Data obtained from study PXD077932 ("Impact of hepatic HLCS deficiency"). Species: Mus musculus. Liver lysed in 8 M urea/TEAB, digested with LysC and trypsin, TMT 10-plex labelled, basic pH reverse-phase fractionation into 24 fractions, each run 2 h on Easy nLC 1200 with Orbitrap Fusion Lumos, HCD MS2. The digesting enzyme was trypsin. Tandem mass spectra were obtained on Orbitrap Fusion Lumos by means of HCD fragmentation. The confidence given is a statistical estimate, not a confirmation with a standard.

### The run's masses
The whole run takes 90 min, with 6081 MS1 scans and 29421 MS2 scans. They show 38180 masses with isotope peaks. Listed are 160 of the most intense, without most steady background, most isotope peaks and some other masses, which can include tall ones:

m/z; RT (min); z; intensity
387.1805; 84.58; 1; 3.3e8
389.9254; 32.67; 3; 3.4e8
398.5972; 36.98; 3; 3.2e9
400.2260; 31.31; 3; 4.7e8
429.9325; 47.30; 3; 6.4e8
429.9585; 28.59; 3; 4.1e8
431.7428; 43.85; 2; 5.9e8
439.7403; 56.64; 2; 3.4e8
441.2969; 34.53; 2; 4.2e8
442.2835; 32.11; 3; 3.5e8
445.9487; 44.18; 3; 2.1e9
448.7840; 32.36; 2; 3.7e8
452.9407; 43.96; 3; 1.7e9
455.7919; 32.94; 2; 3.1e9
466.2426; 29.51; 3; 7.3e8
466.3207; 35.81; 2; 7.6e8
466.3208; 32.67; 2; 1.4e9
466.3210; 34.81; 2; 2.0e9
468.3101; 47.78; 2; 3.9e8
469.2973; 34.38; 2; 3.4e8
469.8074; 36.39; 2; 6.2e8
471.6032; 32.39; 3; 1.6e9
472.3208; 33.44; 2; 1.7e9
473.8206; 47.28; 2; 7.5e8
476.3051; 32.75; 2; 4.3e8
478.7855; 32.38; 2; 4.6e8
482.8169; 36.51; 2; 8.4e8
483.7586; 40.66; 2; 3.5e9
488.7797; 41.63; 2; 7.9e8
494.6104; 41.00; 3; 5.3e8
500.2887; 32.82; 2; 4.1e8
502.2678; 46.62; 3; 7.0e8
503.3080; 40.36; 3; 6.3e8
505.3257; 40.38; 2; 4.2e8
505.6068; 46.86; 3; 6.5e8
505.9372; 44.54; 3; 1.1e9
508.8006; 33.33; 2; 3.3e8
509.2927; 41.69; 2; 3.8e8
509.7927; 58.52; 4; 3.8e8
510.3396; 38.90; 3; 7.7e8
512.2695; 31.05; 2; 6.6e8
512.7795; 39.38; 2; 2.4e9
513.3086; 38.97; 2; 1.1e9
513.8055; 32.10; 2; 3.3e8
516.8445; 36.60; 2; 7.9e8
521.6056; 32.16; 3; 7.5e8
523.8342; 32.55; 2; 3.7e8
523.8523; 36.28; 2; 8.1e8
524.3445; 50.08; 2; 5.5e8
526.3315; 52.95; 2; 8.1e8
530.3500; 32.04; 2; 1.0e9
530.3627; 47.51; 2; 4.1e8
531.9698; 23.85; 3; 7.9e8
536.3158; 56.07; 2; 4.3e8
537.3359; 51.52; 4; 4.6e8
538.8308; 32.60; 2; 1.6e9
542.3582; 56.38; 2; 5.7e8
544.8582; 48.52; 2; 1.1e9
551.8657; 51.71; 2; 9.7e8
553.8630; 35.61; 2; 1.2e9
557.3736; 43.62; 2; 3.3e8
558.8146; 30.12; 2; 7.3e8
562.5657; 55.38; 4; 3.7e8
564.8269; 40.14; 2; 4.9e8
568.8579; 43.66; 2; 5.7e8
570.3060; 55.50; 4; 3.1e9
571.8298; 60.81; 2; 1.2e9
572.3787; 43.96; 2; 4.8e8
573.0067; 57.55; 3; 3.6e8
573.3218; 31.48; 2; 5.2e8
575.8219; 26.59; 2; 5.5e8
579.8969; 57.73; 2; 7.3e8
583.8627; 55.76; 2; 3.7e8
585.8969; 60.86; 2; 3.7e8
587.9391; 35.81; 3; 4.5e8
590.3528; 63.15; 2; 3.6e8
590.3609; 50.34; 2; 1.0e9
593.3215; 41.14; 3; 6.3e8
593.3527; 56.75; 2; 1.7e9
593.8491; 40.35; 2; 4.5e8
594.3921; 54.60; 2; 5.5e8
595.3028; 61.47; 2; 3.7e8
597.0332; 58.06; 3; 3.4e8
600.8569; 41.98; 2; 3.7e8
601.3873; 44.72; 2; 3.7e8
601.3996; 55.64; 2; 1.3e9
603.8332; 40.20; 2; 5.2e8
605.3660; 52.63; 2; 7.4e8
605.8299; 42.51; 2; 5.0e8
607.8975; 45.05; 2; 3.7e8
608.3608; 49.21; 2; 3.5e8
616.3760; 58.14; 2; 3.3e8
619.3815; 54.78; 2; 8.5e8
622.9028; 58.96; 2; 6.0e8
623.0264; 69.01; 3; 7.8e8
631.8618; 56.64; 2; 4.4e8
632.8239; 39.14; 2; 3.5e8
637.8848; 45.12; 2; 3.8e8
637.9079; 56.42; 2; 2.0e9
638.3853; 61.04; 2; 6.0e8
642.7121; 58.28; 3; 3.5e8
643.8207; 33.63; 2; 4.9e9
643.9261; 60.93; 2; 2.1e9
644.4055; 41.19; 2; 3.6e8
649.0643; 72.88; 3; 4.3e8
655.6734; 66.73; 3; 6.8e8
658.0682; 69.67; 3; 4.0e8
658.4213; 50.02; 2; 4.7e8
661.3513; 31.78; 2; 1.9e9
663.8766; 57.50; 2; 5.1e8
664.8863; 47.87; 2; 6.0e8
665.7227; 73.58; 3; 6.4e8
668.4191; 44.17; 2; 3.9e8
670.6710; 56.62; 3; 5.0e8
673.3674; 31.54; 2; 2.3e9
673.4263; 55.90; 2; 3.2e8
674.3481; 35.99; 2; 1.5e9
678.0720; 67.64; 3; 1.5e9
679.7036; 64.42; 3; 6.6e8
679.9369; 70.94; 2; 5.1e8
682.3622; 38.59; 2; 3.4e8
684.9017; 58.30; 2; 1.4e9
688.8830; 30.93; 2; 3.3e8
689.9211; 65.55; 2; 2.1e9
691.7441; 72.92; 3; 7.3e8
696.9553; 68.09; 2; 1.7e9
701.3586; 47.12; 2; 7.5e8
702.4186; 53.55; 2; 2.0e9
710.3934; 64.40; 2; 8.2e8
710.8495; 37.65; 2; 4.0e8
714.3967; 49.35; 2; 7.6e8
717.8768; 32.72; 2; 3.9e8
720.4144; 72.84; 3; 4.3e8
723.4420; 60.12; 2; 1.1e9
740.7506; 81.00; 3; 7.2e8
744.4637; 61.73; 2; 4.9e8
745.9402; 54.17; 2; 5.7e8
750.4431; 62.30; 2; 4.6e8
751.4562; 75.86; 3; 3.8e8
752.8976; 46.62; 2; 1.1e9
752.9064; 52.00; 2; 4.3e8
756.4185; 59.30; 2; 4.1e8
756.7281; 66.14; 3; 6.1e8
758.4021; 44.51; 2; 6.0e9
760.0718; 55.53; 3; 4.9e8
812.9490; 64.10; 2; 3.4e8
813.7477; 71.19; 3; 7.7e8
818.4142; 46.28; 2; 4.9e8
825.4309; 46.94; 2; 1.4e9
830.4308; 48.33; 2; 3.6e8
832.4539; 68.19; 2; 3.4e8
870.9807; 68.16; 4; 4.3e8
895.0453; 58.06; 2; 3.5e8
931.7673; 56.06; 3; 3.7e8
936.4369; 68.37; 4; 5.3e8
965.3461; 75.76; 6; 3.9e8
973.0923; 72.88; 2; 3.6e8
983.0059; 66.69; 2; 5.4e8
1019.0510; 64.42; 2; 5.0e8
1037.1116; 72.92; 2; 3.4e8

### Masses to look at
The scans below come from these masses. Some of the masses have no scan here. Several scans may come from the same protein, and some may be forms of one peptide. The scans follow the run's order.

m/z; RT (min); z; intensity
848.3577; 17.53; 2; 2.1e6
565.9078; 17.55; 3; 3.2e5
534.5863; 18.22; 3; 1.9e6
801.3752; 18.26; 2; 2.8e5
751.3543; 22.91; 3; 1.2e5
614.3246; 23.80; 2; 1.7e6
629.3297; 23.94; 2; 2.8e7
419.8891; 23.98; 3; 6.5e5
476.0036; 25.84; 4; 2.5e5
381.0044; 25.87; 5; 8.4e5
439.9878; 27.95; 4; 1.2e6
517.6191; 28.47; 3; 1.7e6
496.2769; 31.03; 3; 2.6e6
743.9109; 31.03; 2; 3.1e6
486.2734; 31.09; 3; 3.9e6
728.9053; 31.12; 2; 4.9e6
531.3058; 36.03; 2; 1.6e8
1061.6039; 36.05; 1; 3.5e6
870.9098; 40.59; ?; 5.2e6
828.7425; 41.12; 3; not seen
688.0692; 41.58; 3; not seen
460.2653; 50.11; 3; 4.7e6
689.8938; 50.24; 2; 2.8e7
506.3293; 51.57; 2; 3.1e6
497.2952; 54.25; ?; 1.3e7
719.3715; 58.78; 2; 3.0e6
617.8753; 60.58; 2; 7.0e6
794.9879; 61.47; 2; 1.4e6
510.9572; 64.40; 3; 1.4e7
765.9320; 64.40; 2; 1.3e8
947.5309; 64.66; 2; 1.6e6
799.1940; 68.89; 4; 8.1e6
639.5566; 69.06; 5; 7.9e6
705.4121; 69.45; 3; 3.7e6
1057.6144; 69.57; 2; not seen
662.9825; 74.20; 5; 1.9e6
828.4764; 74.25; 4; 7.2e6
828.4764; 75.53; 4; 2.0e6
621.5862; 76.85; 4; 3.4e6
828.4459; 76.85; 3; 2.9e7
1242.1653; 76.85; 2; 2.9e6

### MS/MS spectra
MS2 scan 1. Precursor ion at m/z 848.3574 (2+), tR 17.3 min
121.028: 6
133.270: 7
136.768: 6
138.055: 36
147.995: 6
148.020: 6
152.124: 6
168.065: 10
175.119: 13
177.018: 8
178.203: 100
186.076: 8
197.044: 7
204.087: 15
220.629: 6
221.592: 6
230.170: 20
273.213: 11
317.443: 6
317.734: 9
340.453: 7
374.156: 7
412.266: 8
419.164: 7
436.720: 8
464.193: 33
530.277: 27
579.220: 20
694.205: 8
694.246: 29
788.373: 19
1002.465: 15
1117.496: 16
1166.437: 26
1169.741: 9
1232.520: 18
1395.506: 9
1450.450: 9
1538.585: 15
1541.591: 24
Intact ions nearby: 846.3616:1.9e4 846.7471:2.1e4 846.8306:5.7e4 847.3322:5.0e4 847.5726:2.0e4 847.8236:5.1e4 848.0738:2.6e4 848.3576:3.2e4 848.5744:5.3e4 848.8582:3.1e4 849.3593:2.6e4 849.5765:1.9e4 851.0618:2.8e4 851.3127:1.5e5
Peak labels:
175.119  y1
230.170  whole tag
273.213  a1
464.193  y3
530.277  b4
579.220  y4
694.246  y5
788.373  b7
1002.465  b9
1117.496  b10
1166.437  y10
1232.520  b11
1395.506  y13
Call: [TMT6plex]-AGGDSGNVDDDC[Carbamidomethyl]ER
Est. probability: 0.99
From: Ubiquitin carboxyl-terminal hydrolase 47 (Usp47, Q8BY87)

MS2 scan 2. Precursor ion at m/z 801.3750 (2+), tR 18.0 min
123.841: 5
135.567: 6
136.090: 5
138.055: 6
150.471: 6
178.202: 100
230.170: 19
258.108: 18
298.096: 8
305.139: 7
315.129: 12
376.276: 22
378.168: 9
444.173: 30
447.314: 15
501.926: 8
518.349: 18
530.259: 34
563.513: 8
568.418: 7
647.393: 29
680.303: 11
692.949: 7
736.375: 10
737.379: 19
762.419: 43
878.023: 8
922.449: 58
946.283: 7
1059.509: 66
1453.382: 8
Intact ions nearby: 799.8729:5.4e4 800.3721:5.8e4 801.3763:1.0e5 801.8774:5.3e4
Peak labels:
230.170  whole tag
258.108  internal QE
298.096  internal HC[Carbamidomethyl]
315.129  b3
376.276  y1
444.173  b4
447.314  y2
518.349  y3
530.259  y7++
647.393  y4
680.303  b6
762.419  y5
922.449  y6
1059.509  y7
Call: DAQEVHC[Carbamidomethyl]DEAAK[TMT6plex]
Est. probability: 0.99
From: Biotinidase (Btd, Q8CIF4)

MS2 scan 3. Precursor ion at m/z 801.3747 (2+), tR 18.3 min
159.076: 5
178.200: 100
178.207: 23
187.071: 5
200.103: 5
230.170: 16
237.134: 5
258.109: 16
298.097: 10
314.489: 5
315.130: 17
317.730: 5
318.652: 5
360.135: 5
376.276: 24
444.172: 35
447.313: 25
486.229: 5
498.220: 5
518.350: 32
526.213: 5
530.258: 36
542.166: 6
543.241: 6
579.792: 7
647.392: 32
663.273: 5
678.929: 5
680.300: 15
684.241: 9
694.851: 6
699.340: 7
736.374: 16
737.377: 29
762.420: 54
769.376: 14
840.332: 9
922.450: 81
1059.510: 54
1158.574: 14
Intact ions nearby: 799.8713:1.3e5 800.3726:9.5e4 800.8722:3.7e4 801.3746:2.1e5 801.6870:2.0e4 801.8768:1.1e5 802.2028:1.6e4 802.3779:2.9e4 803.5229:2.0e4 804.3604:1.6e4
Same precursor as scan 2 and at about the same time. Recurring here: scan 2's y1, y2, y3, y4, y5, y6, y7 and y7++.
Peak labels:
159.076  a2
187.071  b2
200.103  internal AQ
230.170  whole tag
237.134  internal VH
258.109  internal QE
298.097  internal HC[Carbamidomethyl]
315.130  b3
376.276  y1
444.172  b4
447.313  y2
518.350  y3
526.213  b5-NH3
530.258  y7++
542.166  internal HC[Carbamidomethyl]DE
543.241  b5
579.792  y8++
647.392  y4
663.273  b6-NH3
680.300  b6
699.340  y10-H2O++
762.420  y5
840.332  b7
922.450  y6
1059.510  y7
1158.574  y8
Call: DAQEVHC[Carbamidomethyl]DEAAK[TMT6plex]
Est. probability: 0.99
From: Biotinidase (Btd, Q8CIF4)

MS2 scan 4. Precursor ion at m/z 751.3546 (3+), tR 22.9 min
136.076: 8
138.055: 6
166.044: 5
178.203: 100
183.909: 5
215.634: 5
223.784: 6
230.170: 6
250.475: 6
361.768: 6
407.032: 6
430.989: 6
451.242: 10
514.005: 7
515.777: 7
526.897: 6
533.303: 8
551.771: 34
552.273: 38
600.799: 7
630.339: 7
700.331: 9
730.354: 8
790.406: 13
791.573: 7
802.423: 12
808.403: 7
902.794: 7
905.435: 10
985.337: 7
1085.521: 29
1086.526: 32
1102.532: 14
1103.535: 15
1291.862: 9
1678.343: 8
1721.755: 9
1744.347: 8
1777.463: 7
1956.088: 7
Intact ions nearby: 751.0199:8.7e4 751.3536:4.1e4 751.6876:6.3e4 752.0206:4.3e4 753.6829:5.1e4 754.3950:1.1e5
Peak labels:
230.170  whole tag
533.303  y5
551.771  b8++
552.273  b8++ isotope
630.339  b3
790.406  y7
905.435  y8
1085.521  y10-CH4SO
1086.526  y10-CH4SO isotope
1102.532  b8
1103.535  b8 isotope
Call: [TMT6plex]-RDEQAASDPM[Oxidation]DQETAVSR via the M+1 peak
Est. probability: 0.90
From: Protein MON2 homolog (Mon2, B9EKJ3)

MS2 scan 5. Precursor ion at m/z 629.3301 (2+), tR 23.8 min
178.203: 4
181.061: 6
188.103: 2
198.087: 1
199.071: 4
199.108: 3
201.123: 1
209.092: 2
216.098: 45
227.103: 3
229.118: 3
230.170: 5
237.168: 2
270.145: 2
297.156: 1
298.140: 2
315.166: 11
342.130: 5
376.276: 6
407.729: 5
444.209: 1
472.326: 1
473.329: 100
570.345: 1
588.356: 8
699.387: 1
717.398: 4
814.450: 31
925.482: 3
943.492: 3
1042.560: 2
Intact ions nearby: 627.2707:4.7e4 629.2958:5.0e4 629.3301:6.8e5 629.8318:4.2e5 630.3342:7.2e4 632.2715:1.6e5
Peak labels:
188.103  a2
198.087  b2-H2O
199.071  b2-NH3
199.108  internal EP-CO
201.123  internal VE-CO
209.092  internal EP-H2O
216.098  b2
227.103  internal EP
229.118  internal VE
230.170  whole tag
297.156  b3-H2O
298.140  b3-NH3
315.166  b3
342.130  internal PED
376.276  y1
407.729  y5++
444.209  b4
473.329  y2
570.345  y3-H2O
588.356  y3
699.387  y4-H2O
717.398  y4
814.450  y5
925.482  y6-H2O
943.492  y6
1042.560  y7
Call: SQVEPEDPK[TMT6plex]
Est. probability: 0.99
From: Opioid growth factor receptor (Ogfr, Q99PG2)

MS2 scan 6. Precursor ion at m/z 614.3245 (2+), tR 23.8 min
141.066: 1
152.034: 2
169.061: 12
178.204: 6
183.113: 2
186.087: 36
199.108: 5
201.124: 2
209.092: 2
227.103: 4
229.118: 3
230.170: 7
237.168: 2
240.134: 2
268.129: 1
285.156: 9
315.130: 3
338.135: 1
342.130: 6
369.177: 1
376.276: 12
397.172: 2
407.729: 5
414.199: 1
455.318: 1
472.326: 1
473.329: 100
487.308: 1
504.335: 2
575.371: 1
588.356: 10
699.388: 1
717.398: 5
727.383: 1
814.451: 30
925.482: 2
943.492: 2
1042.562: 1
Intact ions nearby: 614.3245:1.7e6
Peak labels:
169.061  b2-NH3
186.087  b2
199.108  internal EP-CO
201.124  internal VE-CO
209.092  internal EP-H2O
227.103  internal EP
229.118  internal VE
230.170  whole tag
268.129  b3-NH3
285.156  b3
342.130  internal PED
376.276  y1
397.172  b4-NH3
407.729  y5++
414.199  b4
455.318  y2-H2O
473.329  y2
588.356  y3
699.388  y4-H2O
717.398  y4
814.451  y5
925.482  y6-H2O
943.492  y6
1042.562  y7
Call: GQVEPEDPK[TMT6plex]
Est. probability: 0.99
From: Opioid growth factor receptor (Ogfr, Q99PG2)

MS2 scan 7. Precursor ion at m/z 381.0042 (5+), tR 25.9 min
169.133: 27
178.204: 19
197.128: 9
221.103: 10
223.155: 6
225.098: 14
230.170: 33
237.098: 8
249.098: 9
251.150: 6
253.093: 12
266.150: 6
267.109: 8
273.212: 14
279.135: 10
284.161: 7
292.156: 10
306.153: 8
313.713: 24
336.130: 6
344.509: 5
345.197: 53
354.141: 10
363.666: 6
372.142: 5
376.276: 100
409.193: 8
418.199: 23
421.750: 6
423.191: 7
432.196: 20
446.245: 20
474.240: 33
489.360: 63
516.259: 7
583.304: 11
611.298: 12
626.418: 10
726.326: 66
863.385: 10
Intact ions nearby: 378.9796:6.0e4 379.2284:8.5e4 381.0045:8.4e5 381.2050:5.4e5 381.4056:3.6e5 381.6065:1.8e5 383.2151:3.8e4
Peak labels:
169.133  internal PV-CO
197.128  internal PV
223.155  internal HL-CO
225.098  internal HD-CO
230.170  whole tag
249.098  internal EH-H2O
251.150  internal HL
253.093  internal HD
266.150  internal PVS-H2O
267.109  internal EH
284.161  internal PVS
306.153  b3++
313.713  y3++
336.130  internal SEH-H2O
345.197  b1
354.141  internal SEH
363.666  b4++
376.276  y1
421.750  y5++
423.191  b5-H2O++
432.196  b5++
446.245  a2
474.240  b2
489.360  y2
583.304  a3
611.298  b3
626.418  y3
726.326  b4
863.385  b5
Call: [TMT6plex]-DEHDHPVSEHLK[TMT6plex]
Est. probability: 0.99
From: PHD finger protein 3 (Phf3, B2RQG2)

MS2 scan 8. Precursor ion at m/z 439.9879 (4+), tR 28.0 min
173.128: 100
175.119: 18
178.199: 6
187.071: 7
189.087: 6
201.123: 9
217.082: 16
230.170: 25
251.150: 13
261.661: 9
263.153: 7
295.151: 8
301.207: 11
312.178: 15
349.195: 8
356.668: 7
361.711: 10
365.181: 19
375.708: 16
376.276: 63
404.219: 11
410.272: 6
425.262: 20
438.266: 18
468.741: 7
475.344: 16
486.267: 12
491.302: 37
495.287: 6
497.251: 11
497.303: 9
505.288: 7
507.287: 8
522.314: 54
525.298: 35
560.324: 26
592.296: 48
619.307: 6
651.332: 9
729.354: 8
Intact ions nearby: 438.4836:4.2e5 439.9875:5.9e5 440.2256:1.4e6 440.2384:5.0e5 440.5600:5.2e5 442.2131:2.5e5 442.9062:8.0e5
Peak labels:
175.119  y1
230.170  whole tag
261.661  y4++
263.153  b3++
295.151  y2-NH3
301.207  b1
312.178  y2
375.708  b5++
404.219  b6++
410.272  a2
425.262  y3
438.266  b2
468.741  b7++
497.251  b8++
497.303  a3
505.288  y4-NH3
507.287  b3-H2O
522.314  y4
525.298  b3
651.332  y12-H2O++
Call: [TMT6plex]-AHSPQGEGEIPLHR
Est. probability: 0.99
From: SH3 and multiple ankyrin repeat domains protein 3 (Shank3, Q4ACU6)

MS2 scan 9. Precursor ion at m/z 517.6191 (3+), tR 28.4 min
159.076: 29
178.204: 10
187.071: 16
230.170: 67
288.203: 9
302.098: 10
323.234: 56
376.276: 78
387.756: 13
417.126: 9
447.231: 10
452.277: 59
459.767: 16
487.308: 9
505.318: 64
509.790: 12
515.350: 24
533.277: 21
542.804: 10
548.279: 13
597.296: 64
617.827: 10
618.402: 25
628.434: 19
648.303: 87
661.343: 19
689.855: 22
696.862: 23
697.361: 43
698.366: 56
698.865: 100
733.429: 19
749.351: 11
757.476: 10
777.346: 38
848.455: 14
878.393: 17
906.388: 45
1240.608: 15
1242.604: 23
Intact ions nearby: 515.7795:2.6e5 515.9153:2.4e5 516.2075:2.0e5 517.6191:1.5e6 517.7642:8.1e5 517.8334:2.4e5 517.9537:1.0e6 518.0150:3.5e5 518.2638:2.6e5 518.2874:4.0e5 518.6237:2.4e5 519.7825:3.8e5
Peak labels:
230.170  whole tag
323.234  y3++
376.276  y1
387.756  y4++
452.277  y5++
509.790  y6++
515.350  y2-NH3
533.277  b3
617.827  y8++
628.434  y3-NH3
648.303  b4
749.351  a5
757.476  y4-NH3
777.346  b5
878.393  a6
906.388  b6
Call: [TMT6plex]-SSEDEELRK[TMT6plex]
Est. probability: 0.99
From: Serine/threonine-protein phosphatase 1 regulatory subunit 10 (Ppp1r10, Q80W00)

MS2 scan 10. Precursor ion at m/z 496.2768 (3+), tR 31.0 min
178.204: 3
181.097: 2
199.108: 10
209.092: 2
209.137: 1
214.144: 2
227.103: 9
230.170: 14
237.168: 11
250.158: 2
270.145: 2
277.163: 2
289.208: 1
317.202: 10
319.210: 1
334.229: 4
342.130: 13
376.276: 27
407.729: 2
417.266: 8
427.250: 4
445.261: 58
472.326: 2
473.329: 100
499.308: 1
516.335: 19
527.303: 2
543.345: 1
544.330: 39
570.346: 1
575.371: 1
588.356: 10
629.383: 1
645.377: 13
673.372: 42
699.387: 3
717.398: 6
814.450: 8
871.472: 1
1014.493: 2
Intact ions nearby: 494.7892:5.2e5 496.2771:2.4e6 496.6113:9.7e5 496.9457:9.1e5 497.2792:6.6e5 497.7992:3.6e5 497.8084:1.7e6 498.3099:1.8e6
Relative to scan 5, the neutral mass is about 229.16 Da heavier. Shared peaks include that scan's y1, y2, y3, y4, y5 and y5++. Shifted by that mass: that scan's b2 to 445.261, b3 to 544.330, b4 to 673.372.
Peak labels:
199.108  internal EP-CO
209.092  internal EP-H2O
227.103  internal EP
230.170  whole tag
237.168  y2++
289.208  a1
317.202  b1
342.130  internal PED
376.276  y1
407.729  y5++
417.266  a2
427.250  b2-H2O
445.261  b2
473.329  y2
516.335  a3
527.303  b3-NH3
544.330  b3
570.346  y3-H2O
588.356  y3
645.377  a4
673.372  b4
699.387  y4-H2O
717.398  y4
814.450  y5
1014.493  b7
Call: [TMT6plex]-SQVEPEDPK[TMT6plex]
Est. probability: 0.99
From: Opioid growth factor receptor (Ogfr, Q99PG2)

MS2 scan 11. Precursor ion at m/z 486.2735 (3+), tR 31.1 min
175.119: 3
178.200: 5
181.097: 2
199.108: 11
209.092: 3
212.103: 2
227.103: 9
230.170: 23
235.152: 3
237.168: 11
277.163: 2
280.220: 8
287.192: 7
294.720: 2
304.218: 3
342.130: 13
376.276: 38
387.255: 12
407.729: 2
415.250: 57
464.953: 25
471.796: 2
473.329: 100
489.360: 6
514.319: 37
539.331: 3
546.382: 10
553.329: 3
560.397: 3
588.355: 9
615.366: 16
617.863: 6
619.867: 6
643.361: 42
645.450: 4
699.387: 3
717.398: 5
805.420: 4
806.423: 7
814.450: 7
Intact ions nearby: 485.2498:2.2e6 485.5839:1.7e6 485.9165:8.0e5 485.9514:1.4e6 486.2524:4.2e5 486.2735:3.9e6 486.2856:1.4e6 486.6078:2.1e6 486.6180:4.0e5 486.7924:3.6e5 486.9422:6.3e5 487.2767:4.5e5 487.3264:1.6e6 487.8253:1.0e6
Against scan 6, this peptide measures about 229.16 Da heavier. Recurring here: that scan's y1, y2, y3, y4, y5 and y5++. Moved by the same mass: that scan's b2 to 415.250, b3 to 514.319, b4 to 643.361.
Peak labels:
199.108  internal EP-CO
209.092  internal EP-H2O
227.103  internal EP
230.170  whole tag
237.168  y2++
287.192  b1
342.130  internal PED
376.276  y1
387.255  a2
407.729  y5++
415.250  b2
473.329  y2
514.319  b3
588.355  y3
615.366  a4
643.361  b4
699.387  y4-H2O
717.398  y4
814.450  y5
Call: [TMT6plex]-GQVEPEDPK[TMT6plex]
Est. probability: 0.99
From: Opioid growth factor receptor (Ogfr, Q99PG2)

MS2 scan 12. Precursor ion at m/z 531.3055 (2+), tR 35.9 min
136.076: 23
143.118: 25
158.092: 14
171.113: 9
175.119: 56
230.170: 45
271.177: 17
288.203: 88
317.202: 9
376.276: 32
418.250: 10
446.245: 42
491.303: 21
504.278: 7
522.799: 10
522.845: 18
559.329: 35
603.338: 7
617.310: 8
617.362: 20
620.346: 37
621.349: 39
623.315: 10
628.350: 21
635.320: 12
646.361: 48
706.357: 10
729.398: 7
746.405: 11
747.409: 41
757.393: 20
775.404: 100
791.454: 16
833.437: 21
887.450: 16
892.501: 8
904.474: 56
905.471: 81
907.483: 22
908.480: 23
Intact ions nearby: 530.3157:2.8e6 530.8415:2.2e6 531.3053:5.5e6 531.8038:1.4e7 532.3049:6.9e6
Peak labels:
143.118  a2
171.113  b2
230.170  whole tag
376.276  y1
491.303  y2
620.346  y3
Call: GITGIEDK[TMT6plex]
Est. probability: 0.55
From: Transketolase (Tkt, P40142), if the peptide is right

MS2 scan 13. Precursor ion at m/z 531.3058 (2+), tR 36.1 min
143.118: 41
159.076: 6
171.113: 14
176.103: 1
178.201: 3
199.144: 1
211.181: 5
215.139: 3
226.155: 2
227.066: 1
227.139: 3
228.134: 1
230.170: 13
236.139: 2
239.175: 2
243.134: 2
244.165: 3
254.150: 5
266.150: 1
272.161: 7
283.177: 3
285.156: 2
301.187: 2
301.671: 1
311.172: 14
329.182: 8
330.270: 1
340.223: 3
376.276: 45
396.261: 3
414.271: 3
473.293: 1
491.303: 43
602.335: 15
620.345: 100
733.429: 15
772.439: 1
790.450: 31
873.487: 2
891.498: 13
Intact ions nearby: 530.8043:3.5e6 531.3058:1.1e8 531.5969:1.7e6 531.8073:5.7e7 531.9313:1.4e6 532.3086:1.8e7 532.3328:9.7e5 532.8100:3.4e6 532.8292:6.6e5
Peak labels:
143.118  a2
159.076  internal TG
171.113  b2
215.139  internal IT
230.170  whole tag
243.134  internal IE
244.165  a3
254.150  b3-H2O
272.161  b3
301.187  a4
311.172  b4-H2O
329.182  b4
376.276  y1
473.293  y2-H2O
491.303  y2
602.335  y3-H2O
620.345  y3
733.429  y4
772.439  y5-H2O
790.450  y5
873.487  y6-H2O
891.498  y6
Call: GITGIEDK[TMT6plex]
Est. probability: 0.99
From: Transketolase (Tkt, P40142)

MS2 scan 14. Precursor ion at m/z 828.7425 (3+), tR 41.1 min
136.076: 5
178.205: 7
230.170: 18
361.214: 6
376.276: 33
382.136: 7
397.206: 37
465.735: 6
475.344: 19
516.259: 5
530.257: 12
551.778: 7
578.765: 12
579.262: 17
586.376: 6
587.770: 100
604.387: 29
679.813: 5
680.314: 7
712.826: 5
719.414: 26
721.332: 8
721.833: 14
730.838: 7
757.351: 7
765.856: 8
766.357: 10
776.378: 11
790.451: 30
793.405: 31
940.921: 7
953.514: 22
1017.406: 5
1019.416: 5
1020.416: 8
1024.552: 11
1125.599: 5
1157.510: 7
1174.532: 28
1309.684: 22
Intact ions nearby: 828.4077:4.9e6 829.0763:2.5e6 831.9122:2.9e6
Peak labels: none made
Call: none found
A peptide near this m/z would explain some peaks: [TMT6plex]-YREDHEDPSTAYADEVK[TMT6plex] (3+), giving y1 376.276, y2 475.344, y3 604.387, y4 719.414, y5 790.451, b4 793.405, y6 953.514, y7 1024.552, y8 1125.599, b7 1174.532, y10 1309.684

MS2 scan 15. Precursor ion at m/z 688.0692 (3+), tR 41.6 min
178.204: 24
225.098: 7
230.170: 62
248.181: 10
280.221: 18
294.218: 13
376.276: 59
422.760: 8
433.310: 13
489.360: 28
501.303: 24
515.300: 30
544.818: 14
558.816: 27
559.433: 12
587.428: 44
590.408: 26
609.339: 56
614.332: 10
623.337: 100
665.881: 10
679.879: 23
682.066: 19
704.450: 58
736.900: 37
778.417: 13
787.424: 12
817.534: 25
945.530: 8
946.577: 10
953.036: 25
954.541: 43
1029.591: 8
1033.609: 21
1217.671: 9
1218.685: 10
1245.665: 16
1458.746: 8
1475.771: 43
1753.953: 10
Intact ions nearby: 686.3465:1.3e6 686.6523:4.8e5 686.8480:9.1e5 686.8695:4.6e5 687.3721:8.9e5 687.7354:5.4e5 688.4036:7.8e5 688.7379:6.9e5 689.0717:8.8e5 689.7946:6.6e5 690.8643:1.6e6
Peak labels:
230.170  whole tag
294.218  b1++
376.276  y1
422.760  b3++
489.360  y2
515.300  b5++
558.816  b6++
559.433  a1
587.428  b1
590.408  y3
614.332  b7-H2O++
623.337  b7++
679.879  b8++
682.066  p-H2O+++
704.450  y4
736.900  b9++
778.417  b10-H2O++
787.424  b10++
817.534  y5
946.577  y6
1029.591  b5
1033.609  y7
1217.671  a7
1218.685  y9
1245.665  b7
1458.746  y11-NH3
1475.771  y11
Call: [TMT6plex]-K[TMT6plex]PC[Carbamidomethyl]GQSEINTLK[TMT6plex]
Est. probability: 0.99
From: Proline-serine-threonine phosphatase-interacting protein 2 (Pstpip2, Q99M15)

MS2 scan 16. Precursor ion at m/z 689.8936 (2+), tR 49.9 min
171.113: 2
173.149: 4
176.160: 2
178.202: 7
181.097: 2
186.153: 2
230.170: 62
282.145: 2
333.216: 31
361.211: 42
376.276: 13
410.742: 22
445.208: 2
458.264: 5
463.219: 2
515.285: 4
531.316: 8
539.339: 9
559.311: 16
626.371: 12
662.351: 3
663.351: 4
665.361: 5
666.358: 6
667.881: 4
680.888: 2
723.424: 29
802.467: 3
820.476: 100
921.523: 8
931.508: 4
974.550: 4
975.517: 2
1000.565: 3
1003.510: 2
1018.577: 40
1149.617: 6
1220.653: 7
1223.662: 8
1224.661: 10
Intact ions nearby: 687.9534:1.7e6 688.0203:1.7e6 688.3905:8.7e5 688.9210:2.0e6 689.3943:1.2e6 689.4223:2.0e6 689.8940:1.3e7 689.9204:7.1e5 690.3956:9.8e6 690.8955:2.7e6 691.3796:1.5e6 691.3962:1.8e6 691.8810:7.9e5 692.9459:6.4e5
Peak labels:
230.170  whole tag
282.145  internal PPS
333.216  a1
361.211  b1
376.276  y1
410.742  y5++
445.208  internal PPSY
458.264  b2
531.316  a3
539.339  y2
559.311  b3
626.371  y3
680.888  p-H2O++
723.424  y4
802.467  y5-H2O
820.476  y5
921.523  y6
975.517  a7
1000.565  y7-H2O
1003.510  b7
1018.577  y7
Call: [TMT6plex]-MPTPPSYK[TMT6plex]
Est. probability: 0.99
From: Transketolase (Tkt, P40142)

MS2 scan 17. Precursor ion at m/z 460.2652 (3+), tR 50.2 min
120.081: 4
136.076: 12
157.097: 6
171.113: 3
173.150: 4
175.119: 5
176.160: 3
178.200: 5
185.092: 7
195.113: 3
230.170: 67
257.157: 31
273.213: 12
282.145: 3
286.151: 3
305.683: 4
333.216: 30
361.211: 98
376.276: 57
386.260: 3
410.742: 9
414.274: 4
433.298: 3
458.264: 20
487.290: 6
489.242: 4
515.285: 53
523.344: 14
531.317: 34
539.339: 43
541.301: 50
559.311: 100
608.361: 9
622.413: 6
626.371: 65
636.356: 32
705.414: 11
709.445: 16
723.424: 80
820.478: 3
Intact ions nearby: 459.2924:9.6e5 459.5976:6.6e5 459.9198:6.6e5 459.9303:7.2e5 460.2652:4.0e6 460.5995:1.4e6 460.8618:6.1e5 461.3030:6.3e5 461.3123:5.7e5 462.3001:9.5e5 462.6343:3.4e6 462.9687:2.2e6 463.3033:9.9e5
Same neutral mass as scan 16, at another charge and at about the same time. Shared peaks include scan 16's b2, b3, y1, y2, y3, y4, y5 and y5++.
Peak labels:
136.076  immonium Y
157.097  internal PS-CO
185.092  internal PS
195.113  internal PP
230.170  whole tag
282.145  internal PPS
333.216  a1
361.211  b1
376.276  y1
410.742  y5++
458.264  b2
531.317  a3
539.339  y2
541.301  b3-H2O
559.311  b3
608.361  y3-H2O
626.371  y3
705.414  y4-H2O
723.424  y4
820.478  y5
Call: [TMT6plex]-MPTPPSYK[TMT6plex]
Est. probability: 0.99
From: Transketolase (Tkt, P40142)

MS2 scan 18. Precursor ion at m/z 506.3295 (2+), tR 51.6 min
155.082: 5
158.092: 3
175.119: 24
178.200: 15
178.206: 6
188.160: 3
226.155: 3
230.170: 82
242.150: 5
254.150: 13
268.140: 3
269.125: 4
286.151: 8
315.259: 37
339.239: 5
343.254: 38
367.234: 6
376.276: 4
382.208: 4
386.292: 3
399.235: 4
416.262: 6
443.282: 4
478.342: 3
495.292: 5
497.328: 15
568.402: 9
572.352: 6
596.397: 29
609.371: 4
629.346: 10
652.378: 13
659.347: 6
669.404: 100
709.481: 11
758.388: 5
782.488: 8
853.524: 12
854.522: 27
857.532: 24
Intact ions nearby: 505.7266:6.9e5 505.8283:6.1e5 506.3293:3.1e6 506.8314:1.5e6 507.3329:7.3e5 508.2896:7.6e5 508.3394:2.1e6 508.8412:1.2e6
Peak labels:
155.082  internal PG
158.092  y1-NH3
175.119  y1
230.170  whole tag
242.150  internal LQ
254.150  internal PGV
286.151  y2-NH3
315.259  a1
343.254  b1
367.234  internal PGVL
399.235  y3-NH3
416.262  y3
495.292  internal PGVLQ
497.328  b3
568.402  a4
572.352  y5
596.397  b4
652.378  y6-NH3
669.404  y6
709.481  b5
Call: [TMT6plex]-IPGVLQR
Est. probability: 0.99
From: Heparan-alpha-glucosaminide N-acetyltransferase (Hgsnat, Q3UDW8)

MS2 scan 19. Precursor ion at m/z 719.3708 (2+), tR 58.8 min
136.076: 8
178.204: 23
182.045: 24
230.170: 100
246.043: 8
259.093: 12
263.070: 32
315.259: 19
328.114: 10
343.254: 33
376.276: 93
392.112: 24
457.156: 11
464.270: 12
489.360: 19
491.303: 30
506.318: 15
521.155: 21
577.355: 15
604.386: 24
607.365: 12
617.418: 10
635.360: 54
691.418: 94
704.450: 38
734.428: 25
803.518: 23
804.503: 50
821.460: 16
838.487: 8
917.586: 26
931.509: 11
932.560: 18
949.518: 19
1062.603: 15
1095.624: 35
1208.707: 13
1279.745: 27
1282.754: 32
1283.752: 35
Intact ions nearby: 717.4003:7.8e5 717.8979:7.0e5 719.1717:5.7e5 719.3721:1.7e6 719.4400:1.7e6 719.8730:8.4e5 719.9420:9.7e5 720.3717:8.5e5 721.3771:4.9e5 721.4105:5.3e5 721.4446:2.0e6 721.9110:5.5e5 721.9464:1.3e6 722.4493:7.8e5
Peak labels:
230.170  whole tag
263.070  b2
328.114  b3-CH4SO
376.276  y1
392.112  b3
457.156  b4-CH4SO
491.303  y2
521.155  b4
604.386  y3
691.418  y4
804.503  y5
917.586  y6
Call: DM[Oxidation]EELLSLDK[TMT6plex]
Est. probability: 0.99
From: 1,5-anhydro-D-fructose reductase (Akr1e2, Q9DCT1)

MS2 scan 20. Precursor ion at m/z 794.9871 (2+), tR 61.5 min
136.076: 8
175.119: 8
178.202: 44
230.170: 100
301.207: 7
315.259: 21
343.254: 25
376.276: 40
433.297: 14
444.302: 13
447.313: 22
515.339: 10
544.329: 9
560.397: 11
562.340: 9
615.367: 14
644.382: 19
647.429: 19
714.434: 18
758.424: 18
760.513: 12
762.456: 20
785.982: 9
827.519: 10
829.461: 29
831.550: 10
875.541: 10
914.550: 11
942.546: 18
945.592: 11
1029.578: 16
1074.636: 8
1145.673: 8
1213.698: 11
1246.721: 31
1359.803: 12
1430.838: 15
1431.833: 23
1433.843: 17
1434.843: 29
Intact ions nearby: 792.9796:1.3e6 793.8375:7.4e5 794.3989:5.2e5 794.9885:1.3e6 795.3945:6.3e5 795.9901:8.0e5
Peak labels:
230.170  whole tag
315.259  a1
343.254  b1
376.276  y1
444.302  b2
447.313  y2
515.339  b3
560.397  y3
644.382  b4
647.429  y4
758.424  b5
760.513  y5
785.982  p-H2O++
829.461  b6
831.550  y6
914.550  a7
942.546  b7
945.592  y7
1029.578  b8
1074.636  y8
1145.673  y9
1213.698  b10
1246.721  y10
Call: [TMT6plex]-LTAENALSLAK[TMT6plex]
Est. probability: 0.99
From: Golgb1 protein (Golgb1, B2RWW2)

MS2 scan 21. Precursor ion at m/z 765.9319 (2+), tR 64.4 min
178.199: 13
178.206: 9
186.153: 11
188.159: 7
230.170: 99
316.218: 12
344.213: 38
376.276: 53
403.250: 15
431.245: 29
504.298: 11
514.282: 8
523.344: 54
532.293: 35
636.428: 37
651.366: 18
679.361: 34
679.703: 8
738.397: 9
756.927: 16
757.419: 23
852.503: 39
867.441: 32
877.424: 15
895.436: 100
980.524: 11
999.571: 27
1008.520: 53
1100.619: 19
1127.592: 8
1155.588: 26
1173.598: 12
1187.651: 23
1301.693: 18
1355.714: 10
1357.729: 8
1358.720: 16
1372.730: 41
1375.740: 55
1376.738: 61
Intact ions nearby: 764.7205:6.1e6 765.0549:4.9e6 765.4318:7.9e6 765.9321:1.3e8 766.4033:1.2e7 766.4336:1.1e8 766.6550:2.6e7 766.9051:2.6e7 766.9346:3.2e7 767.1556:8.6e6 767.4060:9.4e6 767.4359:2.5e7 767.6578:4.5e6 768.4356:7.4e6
Peak labels:
230.170  whole tag
316.218  a1
344.213  b1
376.276  y1
403.250  a2
431.245  b2
504.298  a3
514.282  b3-H2O
523.344  y2
532.293  b3
636.428  y3
651.366  a4
679.361  b4
756.927  p-H2O++
757.419  p-NH3++
852.503  y5
867.441  a6
877.424  b6-H2O
895.436  b6
980.524  a7
999.571  y6
1008.520  b7
1100.619  y7
1127.592  a8
1155.588  b8
1187.651  y8
Call: [TMT6plex]-NSTFSELFK[TMT6plex]
Est. probability: 0.99
From: Transketolase (Tkt, P40142)

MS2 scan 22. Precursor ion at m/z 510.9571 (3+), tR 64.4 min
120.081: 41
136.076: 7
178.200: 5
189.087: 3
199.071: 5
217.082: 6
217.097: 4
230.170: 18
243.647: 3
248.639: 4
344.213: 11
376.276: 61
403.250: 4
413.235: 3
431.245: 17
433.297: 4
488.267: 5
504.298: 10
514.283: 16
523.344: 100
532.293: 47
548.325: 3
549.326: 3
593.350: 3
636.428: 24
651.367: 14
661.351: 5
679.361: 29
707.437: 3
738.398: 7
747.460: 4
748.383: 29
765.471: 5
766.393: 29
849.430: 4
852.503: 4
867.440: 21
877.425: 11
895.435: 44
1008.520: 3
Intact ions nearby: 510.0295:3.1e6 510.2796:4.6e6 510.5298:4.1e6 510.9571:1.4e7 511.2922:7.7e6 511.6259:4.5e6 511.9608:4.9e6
Same neutral mass as scan 21, at another charge and at about the same time. Shared peaks include that scan's b3, b4, b6, b7, y1, y2, y3 and y5.
Peak labels:
120.081  immonium F
189.087  internal ST
199.071  internal SE-H2O
217.082  internal SE
230.170  whole tag
344.213  b1
376.276  y1
403.250  a2
413.235  b2-H2O
431.245  b2
504.298  a3
514.283  b3-H2O
523.344  y2
532.293  b3
636.428  y3
651.367  a4
661.351  b4-H2O
679.361  b4
738.398  a5
747.460  y4-H2O
748.383  b5-H2O
765.471  y4
766.393  b5
852.503  y5
867.440  a6
877.425  b6-H2O
895.435  b6
1008.520  b7
Call: [TMT6plex]-NSTFSELFK[TMT6plex]
Est. probability: 0.99
From: Transketolase (Tkt, P40142)

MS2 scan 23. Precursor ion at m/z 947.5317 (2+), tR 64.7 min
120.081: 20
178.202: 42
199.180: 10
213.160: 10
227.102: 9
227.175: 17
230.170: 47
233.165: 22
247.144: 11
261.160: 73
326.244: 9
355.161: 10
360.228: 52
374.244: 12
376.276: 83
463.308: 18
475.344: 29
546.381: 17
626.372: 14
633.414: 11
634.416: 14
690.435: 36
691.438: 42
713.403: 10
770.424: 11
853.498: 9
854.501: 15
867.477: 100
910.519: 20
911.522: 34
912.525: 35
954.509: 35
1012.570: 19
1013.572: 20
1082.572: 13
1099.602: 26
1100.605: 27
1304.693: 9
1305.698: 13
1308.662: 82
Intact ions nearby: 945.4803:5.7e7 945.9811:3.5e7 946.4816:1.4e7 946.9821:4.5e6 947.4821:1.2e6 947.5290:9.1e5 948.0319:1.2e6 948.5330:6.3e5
Peak labels:
120.081  immonium F
199.180  internal LL-CO
213.160  internal VL
227.102  internal PE
227.175  internal LL
230.170  whole tag
233.165  a2
247.144  internal FV
261.160  b2
326.244  internal VLL
355.161  internal PEQ
360.228  b3
376.276  y1
463.308  y2
626.372  y3
713.403  y4
770.424  y5
867.477  y6
954.509  y7
1082.572  y8
1308.662  y10
Call: LFVLLPEQSPGSYSK[TMT6plex]
Est. probability: 0.99
From: Ubiquitin carboxyl-terminal hydrolase 47 (Usp47, Q8BY87)

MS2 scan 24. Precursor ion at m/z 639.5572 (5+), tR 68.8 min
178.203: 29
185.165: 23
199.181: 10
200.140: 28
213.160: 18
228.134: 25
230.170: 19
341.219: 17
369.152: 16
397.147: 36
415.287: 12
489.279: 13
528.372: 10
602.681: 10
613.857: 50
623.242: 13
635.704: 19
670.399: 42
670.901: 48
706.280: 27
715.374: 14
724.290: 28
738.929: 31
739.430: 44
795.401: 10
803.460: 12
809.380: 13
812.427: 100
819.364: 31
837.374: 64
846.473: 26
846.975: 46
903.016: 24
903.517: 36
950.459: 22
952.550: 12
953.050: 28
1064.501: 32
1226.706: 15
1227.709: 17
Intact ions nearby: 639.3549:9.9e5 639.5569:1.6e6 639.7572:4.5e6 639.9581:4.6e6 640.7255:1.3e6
Peak labels:
185.165  internal IV-CO
200.140  internal IN-CO
213.160  internal IV
228.134  internal IN
230.170  whole tag
341.219  internal LIN
369.152  a4
397.147  b4
415.287  internal GK[TMT6plex]
489.279  y4
528.372  internal LGK[TMT6plex]
613.857  y9++
623.242  b6
670.399  y10++
670.901  y10++ isotope
706.280  b7-H2O
715.374  y6
724.290  b7
738.929  y11++
739.430  y11++ isotope
795.401  y7-NH3
809.380  a8
812.427  y7
819.364  b8-H2O
837.374  b8
846.473  y13++
846.975  y13++ isotope
903.016  y14++
903.517  y14++ isotope
950.459  b9
952.550  y15++
1064.501  b10
1226.706  y9
1227.709  y9 isotope
Call: DSGHPETLINLIVLSQHLGK[TMT6plex]PPEVTNR
Est. probability: 0.99
From: Coatomer subunit epsilon (Cope, O89079)

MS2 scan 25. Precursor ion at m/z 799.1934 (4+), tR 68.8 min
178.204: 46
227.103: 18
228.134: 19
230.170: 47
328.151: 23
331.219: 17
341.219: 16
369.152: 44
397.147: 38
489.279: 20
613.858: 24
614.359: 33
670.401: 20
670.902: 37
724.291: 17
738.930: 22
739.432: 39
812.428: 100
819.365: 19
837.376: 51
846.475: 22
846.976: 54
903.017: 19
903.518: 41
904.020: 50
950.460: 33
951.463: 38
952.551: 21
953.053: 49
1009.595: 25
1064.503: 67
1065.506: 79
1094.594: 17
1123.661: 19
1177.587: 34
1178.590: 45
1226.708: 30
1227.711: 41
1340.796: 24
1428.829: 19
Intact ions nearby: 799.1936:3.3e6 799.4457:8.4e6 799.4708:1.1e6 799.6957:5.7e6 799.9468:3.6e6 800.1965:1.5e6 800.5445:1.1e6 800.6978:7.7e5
Same neutral mass as scan 24, at another charge and at about the same time. The peaks in common include that scan's y7, y9, y9++, y10++, y11++, y13++, y14++ and y15++.
Peak labels:
230.170  whole tag
328.151  internal PET
341.219  internal LIN
369.152  a4
397.147  b4
489.279  y4
613.858  y9++
614.359  y9++ isotope
670.401  y10++
724.291  b7
738.930  y11++
812.428  y7
819.365  b8-H2O
837.376  b8
846.475  y13++
903.017  y14++
950.460  b9
951.463  b9 isotope
952.551  y15++
1064.503  b10
1065.506  b10 isotope
1177.587  b11
1178.590  b11 isotope
1226.708  y9
1227.711  y9 isotope
Call: DSGHPETLINLIVLSQHLGK[TMT6plex]PPEVTNR
Est. probability: 0.99
From: Coatomer subunit epsilon (Cope, O89079)

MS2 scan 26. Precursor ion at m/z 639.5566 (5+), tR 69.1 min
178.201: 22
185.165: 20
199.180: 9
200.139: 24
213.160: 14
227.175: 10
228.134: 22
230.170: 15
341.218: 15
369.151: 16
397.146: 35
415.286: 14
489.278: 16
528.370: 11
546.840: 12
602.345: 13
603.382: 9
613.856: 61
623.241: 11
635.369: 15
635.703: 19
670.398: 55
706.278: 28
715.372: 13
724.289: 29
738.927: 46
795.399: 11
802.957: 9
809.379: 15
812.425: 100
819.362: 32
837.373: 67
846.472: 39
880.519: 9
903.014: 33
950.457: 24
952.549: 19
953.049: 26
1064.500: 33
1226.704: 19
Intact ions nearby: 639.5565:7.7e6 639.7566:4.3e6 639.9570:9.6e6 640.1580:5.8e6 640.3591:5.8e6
The same neutral mass as scan 25, in a different charge state and at about the same time. Recurring here: that scan's y7, y9, y9++, y10++, y11++, y13++, y14++ and y15++.
Peak labels:
185.165  internal IV-CO
199.180  internal LI-CO
200.139  internal IN-CO
213.160  internal IV
227.175  internal LI
228.134  internal IN
230.170  whole tag
341.218  internal LIN
369.151  a4
397.146  b4
415.286  internal GK[TMT6plex]
489.278  y4
528.370  internal LGK[TMT6plex]
602.345  y14+++
613.856  y9++
623.241  b6
635.369  y15+++
635.703  y15+++ isotope
670.398  y10++
706.278  b7-H2O
715.372  y6
724.289  b7
738.927  y11++
795.399  y7-NH3
802.957  y12++
809.379  a8
812.425  y7
819.362  b8-H2O
837.373  b8
846.472  y13++
903.014  y14++
950.457  b9
952.549  y15++
953.049  y15++ isotope
1064.500  b10
1226.704  y9
Call: DSGHPETLINLIVLSQHLGK[TMT6plex]PPEVTNR
Est. probability: 0.99
From: Coatomer subunit epsilon (Cope, O89079)

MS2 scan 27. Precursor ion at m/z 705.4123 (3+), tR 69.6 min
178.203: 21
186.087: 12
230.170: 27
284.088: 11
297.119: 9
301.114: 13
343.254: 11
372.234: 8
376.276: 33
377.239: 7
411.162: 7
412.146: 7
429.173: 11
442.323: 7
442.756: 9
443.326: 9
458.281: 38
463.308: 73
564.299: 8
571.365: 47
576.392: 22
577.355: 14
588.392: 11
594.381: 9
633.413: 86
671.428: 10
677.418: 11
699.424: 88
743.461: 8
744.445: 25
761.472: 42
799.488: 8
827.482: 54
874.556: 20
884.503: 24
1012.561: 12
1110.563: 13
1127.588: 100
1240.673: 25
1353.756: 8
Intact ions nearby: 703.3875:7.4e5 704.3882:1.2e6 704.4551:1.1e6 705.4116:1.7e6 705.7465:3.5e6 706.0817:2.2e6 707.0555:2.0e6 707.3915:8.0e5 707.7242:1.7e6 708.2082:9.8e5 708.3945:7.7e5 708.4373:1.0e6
Peak labels:
186.087  internal QG
230.170  whole tag
301.114  internal GQD
343.254  b1
372.234  y5-H2O++
376.276  y1
429.173  internal QGQD
458.281  b2
463.308  y2
571.365  b3
576.392  y3
633.413  y4
671.428  a4
699.424  b4
743.461  y5-H2O
744.445  y5-NH3
761.472  y5
799.488  a5
827.482  b5
874.556  y6
884.503  b6
1012.561  b7
1110.563  b8-NH3
1127.588  b8
1240.673  b9
1353.756  b10
Call: [TMT6plex]-LDLQQGQDLLQGLSK[TMT6plex]
Est. probability: 0.99
From: Putative helicase MOV-10 (Mov10, P23249)

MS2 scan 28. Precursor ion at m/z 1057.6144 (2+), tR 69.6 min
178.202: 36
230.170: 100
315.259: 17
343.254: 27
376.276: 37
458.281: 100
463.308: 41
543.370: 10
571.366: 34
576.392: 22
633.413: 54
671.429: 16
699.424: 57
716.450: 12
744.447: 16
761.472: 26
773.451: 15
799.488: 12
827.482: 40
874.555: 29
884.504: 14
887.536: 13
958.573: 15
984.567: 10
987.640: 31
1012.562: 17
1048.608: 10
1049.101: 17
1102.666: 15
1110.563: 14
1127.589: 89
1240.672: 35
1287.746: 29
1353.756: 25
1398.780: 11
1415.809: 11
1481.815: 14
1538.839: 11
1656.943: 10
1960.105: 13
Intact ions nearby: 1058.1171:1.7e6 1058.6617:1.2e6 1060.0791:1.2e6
Same neutral mass as scan 27, in a different charge state and at about the same time. Shared peaks include that scan's b9, b10, y1, y2, y3, y4, y5 and y6.
Peak labels:
230.170  whole tag
315.259  a1
343.254  b1
376.276  y1
458.281  b2
463.308  y2
543.370  a3
571.366  b3
576.392  y3
633.413  y4
671.429  a4
699.424  b4
744.447  y5-NH3
761.472  y5
799.488  a5
827.482  b5
874.555  y6
884.504  b6
984.567  a7
987.640  y7
1012.562  b7
1048.608  p-H2O++
1049.101  p-NH3++
1102.666  y8
1110.563  b8-NH3
1127.589  b8
1240.672  b9
1287.746  y10
1353.756  b10
1398.780  y11-NH3
1415.809  y11
1481.815  b11
1538.839  b12
1656.943  y13
Call: [TMT6plex]-LDLQQGQDLLQGLSK[TMT6plex]
Est. probability: 0.99
From: Putative helicase MOV-10 (Mov10, P23249)

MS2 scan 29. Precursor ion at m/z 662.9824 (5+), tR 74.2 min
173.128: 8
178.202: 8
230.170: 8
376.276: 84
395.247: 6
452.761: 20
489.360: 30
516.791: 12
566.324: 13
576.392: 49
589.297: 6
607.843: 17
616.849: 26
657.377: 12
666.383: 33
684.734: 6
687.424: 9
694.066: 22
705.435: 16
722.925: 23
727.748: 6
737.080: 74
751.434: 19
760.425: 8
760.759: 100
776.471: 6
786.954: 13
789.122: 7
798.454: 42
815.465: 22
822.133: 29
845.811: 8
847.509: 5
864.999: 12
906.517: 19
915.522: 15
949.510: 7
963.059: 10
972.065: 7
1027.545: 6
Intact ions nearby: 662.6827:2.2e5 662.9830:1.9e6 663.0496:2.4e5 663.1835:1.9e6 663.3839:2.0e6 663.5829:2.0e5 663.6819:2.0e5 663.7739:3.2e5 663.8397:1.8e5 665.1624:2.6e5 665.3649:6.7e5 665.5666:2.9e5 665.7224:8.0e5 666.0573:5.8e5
Peak labels:
230.170  whole tag
376.276  y1
395.247  b3++
452.761  b4++
489.360  y2
516.791  b5++
566.324  b6++
576.392  y3
607.843  b7-H2O++
616.849  b7++
657.377  b8-H2O++
666.383  b8++
687.424  y4-H2O
694.066  b16+++
705.435  y4
722.925  b9++
737.080  b17+++
751.434  b10++
760.759  b18+++
776.471  y5
786.954  b11++
798.454  b19+++
815.465  b12++
822.133  b20+++
845.811  b21+++
847.509  y6
864.999  b13++
906.517  b14-H2O++
915.522  b14++
963.059  b15-H2O++
972.065  b15++
Call: [TMT6plex]-SK[TMT6plex]DDQVTVIGAGVTLHEALAAAESLK[TMT6plex]
Est. probability: 0.99
From: Transketolase (Tkt, P40142)

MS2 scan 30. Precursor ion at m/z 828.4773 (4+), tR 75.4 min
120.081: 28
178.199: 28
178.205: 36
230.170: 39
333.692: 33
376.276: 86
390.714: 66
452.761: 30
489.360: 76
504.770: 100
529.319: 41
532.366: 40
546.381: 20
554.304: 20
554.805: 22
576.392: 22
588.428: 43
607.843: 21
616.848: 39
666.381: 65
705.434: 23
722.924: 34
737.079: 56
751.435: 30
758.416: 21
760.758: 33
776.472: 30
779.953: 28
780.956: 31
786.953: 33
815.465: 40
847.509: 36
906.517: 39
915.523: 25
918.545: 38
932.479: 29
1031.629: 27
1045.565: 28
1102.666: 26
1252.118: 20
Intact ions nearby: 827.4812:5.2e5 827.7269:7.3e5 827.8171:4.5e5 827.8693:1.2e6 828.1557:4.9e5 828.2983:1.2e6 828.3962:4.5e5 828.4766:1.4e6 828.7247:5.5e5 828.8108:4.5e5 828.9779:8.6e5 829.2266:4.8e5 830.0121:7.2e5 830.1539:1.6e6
The same neutral mass as scan 29, in a different charge state. Shared peaks include that scan's b17+++, b18+++, y1, y2, y3, y4, y5 and y6.
Peak labels:
230.170  whole tag
376.276  y1
452.761  b4++
489.360  y2
576.392  y3
607.843  b7-H2O++
616.848  b7++
666.381  b8++
705.434  y4
722.924  b9++
737.079  b17+++
751.435  b10++
760.758  b18+++
776.472  y5
786.953  b11++
815.465  b12++
847.509  y6
906.517  b14-H2O++
915.523  b14++
918.545  y7
1031.629  y8
1102.666  y9
Call: [TMT6plex]-SK[TMT6plex]DDQVTVIGAGVTLHEALAAAESLK[TMT6plex]
Est. probability: 0.99
From: Transketolase (Tkt, P40142)

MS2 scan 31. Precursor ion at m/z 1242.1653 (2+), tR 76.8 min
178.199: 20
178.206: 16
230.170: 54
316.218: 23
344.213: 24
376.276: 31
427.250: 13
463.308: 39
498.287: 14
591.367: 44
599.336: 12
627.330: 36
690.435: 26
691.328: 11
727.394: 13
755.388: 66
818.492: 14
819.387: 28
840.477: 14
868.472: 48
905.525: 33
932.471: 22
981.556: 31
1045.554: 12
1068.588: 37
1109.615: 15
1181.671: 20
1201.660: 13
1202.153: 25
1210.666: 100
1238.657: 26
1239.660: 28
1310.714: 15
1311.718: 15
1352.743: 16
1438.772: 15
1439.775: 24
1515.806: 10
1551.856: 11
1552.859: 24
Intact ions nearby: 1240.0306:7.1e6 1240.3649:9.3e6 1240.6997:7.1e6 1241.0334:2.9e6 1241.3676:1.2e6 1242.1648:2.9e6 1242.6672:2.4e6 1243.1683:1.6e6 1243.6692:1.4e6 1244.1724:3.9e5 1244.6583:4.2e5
Peak labels:
230.170  whole tag
316.218  a1
344.213  b1
376.276  y1
427.250  b2-CH4SO
463.308  y2
498.287  b3-CH4SO
591.367  y3
627.330  b4-CH4SO
690.435  y4
691.328  b4
755.388  b5-CH4SO
818.492  y5
819.387  b5
868.472  b6-CH4SO
905.525  y6
932.471  b6
981.556  b7-CH4SO
1045.554  b7
1068.588  y7
1109.615  b8-CH4SO
1181.671  y8
1238.657  b9-CH4SO
1239.660  b9-CH4SO isotope
1310.714  y9
1311.718  y9 isotope
1438.772  y10
1439.775  y10 isotope
1551.856  y11
Call: [TMT6plex]-NM[Oxidation]AEQIIQEIYSQVQSK[TMT6plex]
Est. probability: 0.99
From: Transketolase (Tkt, P40142)

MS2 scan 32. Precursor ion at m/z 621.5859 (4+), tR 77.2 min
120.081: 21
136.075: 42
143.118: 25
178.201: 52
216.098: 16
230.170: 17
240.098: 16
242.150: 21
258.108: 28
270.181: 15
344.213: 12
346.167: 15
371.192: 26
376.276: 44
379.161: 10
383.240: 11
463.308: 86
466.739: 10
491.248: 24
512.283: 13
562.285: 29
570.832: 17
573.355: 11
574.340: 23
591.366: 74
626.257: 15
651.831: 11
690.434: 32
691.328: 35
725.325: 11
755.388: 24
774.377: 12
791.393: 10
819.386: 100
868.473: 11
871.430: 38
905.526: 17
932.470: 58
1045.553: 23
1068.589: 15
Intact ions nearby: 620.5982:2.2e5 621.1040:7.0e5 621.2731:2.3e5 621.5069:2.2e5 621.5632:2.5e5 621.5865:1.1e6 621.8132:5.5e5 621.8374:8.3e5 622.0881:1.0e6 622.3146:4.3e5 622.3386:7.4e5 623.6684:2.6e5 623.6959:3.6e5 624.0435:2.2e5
Same neutral mass as scan 31, in a different charge state and at about the same time. Recurring here: scan 31's b6, b7, y1, y2, y3, y4, y6 and y7.
Peak labels:
136.075  immonium Y
216.098  internal SQ
230.170  whole tag
240.098  internal EQ-H2O
242.150  internal QI
258.108  internal EQ
344.213  b1
371.192  internal EQI
376.276  y1
379.161  internal YSQ
463.308  y2
491.248  b2
562.285  b3
573.355  y3-H2O
574.340  y3-NH3
591.366  y3
690.434  y4
691.328  b4
755.388  b5-CH4SO
791.393  a5
819.386  b5
868.473  b6-CH4SO
905.526  y6
932.470  b6
1045.553  b7
1068.589  y7
Call: [TMT6plex]-NM[Oxidation]AEQIIQEIYSQVQSK[TMT6plex]
Est. probability: 0.99
From: Transketolase (Tkt, P40142)

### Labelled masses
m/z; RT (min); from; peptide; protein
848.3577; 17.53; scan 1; [TMT6plex]-AGGDSGNVDDDC[Carbamidomethyl]ER; Usp47
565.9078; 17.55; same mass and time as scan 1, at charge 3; [TMT6plex]-AGGDSGNVDDDC[Carbamidomethyl]ER; Usp47
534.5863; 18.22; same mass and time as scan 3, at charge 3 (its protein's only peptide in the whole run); DAQEVHC[Carbamidomethyl]DEAAK[TMT6plex]; Btd (rests on one peptide)
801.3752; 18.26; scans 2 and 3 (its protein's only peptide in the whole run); DAQEVHC[Carbamidomethyl]DEAAK[TMT6plex]; Btd (rests on one peptide)
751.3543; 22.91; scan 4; [TMT6plex]-RDEQAASDPM[Oxidation]DQETAVSR via the M+1 peak; Mon2
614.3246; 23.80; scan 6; GQVEPEDPK[TMT6plex]; Ogfr
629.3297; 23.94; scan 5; SQVEPEDPK[TMT6plex]; Ogfr
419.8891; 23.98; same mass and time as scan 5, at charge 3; SQVEPEDPK[TMT6plex]; Ogfr
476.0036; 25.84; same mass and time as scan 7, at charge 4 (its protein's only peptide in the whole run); [TMT6plex]-DEHDHPVSEHLK[TMT6plex]; Phf3 (rests on one peptide)
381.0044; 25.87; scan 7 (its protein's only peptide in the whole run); [TMT6plex]-DEHDHPVSEHLK[TMT6plex]; Phf3 (rests on one peptide)
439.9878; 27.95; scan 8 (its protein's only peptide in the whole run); [TMT6plex]-AHSPQGEGEIPLHR; Shank3 (rests on one peptide)
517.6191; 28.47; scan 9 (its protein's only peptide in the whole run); [TMT6plex]-SSEDEELRK[TMT6plex]; Ppp1r10 (rests on one peptide)
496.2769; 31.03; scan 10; [TMT6plex]-SQVEPEDPK[TMT6plex]; Ogfr
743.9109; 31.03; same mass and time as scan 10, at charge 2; [TMT6plex]-SQVEPEDPK[TMT6plex]; Ogfr
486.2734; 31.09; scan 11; [TMT6plex]-GQVEPEDPK[TMT6plex]; Ogfr
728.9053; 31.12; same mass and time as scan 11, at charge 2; [TMT6plex]-GQVEPEDPK[TMT6plex]; Ogfr
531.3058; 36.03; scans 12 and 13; GITGIEDK[TMT6plex]; Tkt
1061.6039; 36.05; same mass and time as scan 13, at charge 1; GITGIEDK[TMT6plex]; Tkt
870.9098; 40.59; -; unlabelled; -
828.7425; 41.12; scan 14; unlabelled; -
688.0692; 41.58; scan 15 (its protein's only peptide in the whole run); [TMT6plex]-K[TMT6plex]PC[Carbamidomethyl]GQSEINTLK[TMT6plex]; Pstpip2 (rests on one peptide)
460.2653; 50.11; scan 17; [TMT6plex]-MPTPPSYK[TMT6plex]; Tkt
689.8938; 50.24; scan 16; [TMT6plex]-MPTPPSYK[TMT6plex]; Tkt
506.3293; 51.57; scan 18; [TMT6plex]-IPGVLQR; Hgsnat
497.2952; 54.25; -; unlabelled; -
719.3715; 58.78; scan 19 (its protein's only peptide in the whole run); DM[Oxidation]EELLSLDK[TMT6plex]; Akr1e2 (rests on one peptide)
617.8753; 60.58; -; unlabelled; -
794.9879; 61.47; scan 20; [TMT6plex]-LTAENALSLAK[TMT6plex]; Golgb1
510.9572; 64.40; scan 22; [TMT6plex]-NSTFSELFK[TMT6plex]; Tkt
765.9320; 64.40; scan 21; [TMT6plex]-NSTFSELFK[TMT6plex]; Tkt
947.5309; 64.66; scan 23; LFVLLPEQSPGSYSK[TMT6plex]; Usp47
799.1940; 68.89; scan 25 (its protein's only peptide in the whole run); DSGHPETLINLIVLSQHLGK[TMT6plex]PPEVTNR; Cope (rests on one peptide)
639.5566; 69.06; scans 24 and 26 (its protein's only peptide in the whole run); DSGHPETLINLIVLSQHLGK[TMT6plex]PPEVTNR; Cope (rests on one peptide)
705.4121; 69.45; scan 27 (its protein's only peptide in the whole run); [TMT6plex]-LDLQQGQDLLQGLSK[TMT6plex]; Mov10 (rests on one peptide)
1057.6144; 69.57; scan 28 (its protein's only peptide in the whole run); [TMT6plex]-LDLQQGQDLLQGLSK[TMT6plex]; Mov10 (rests on one peptide)
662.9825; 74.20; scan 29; [TMT6plex]-SK[TMT6plex]DDQVTVIGAGVTLHEALAAAESLK[TMT6plex]; Tkt
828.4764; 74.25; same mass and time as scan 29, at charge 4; [TMT6plex]-SK[TMT6plex]DDQVTVIGAGVTLHEALAAAESLK[TMT6plex]; Tkt
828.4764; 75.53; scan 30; [TMT6plex]-SK[TMT6plex]DDQVTVIGAGVTLHEALAAAESLK[TMT6plex]; Tkt
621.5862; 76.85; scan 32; [TMT6plex]-NM[Oxidation]AEQIIQEIYSQVQSK[TMT6plex]; Tkt
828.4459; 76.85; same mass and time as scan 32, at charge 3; [TMT6plex]-NM[Oxidation]AEQIIQEIYSQVQSK[TMT6plex]; Tkt
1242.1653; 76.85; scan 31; [TMT6plex]-NM[Oxidation]AEQIIQEIYSQVQSK[TMT6plex]; Tkt

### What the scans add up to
- Scans 1 and 23: 2 peptides of Ubiquitin carboxyl-terminal hydrolase 47 (Usp47, Q8BY87). These scans cover residues 824-838 and 845-858 of its 1376 residues.
- Scans 5, 6, 10 and 11: 2 peptides of Opioid growth factor receptor (Ogfr, Q99PG2). These scans cover residues 509-517 and 554-562 of its 633 residues.
- Scans 13, 16, 17, 21, 22, 29, 30, 31 and 32: 5 peptides of Transketolase (Tkt, P40142). These scans cover residues 247-254, 265-281, 303-310, 344-352 and 498-523 of its 623 residues. Scan 12 may belong here too.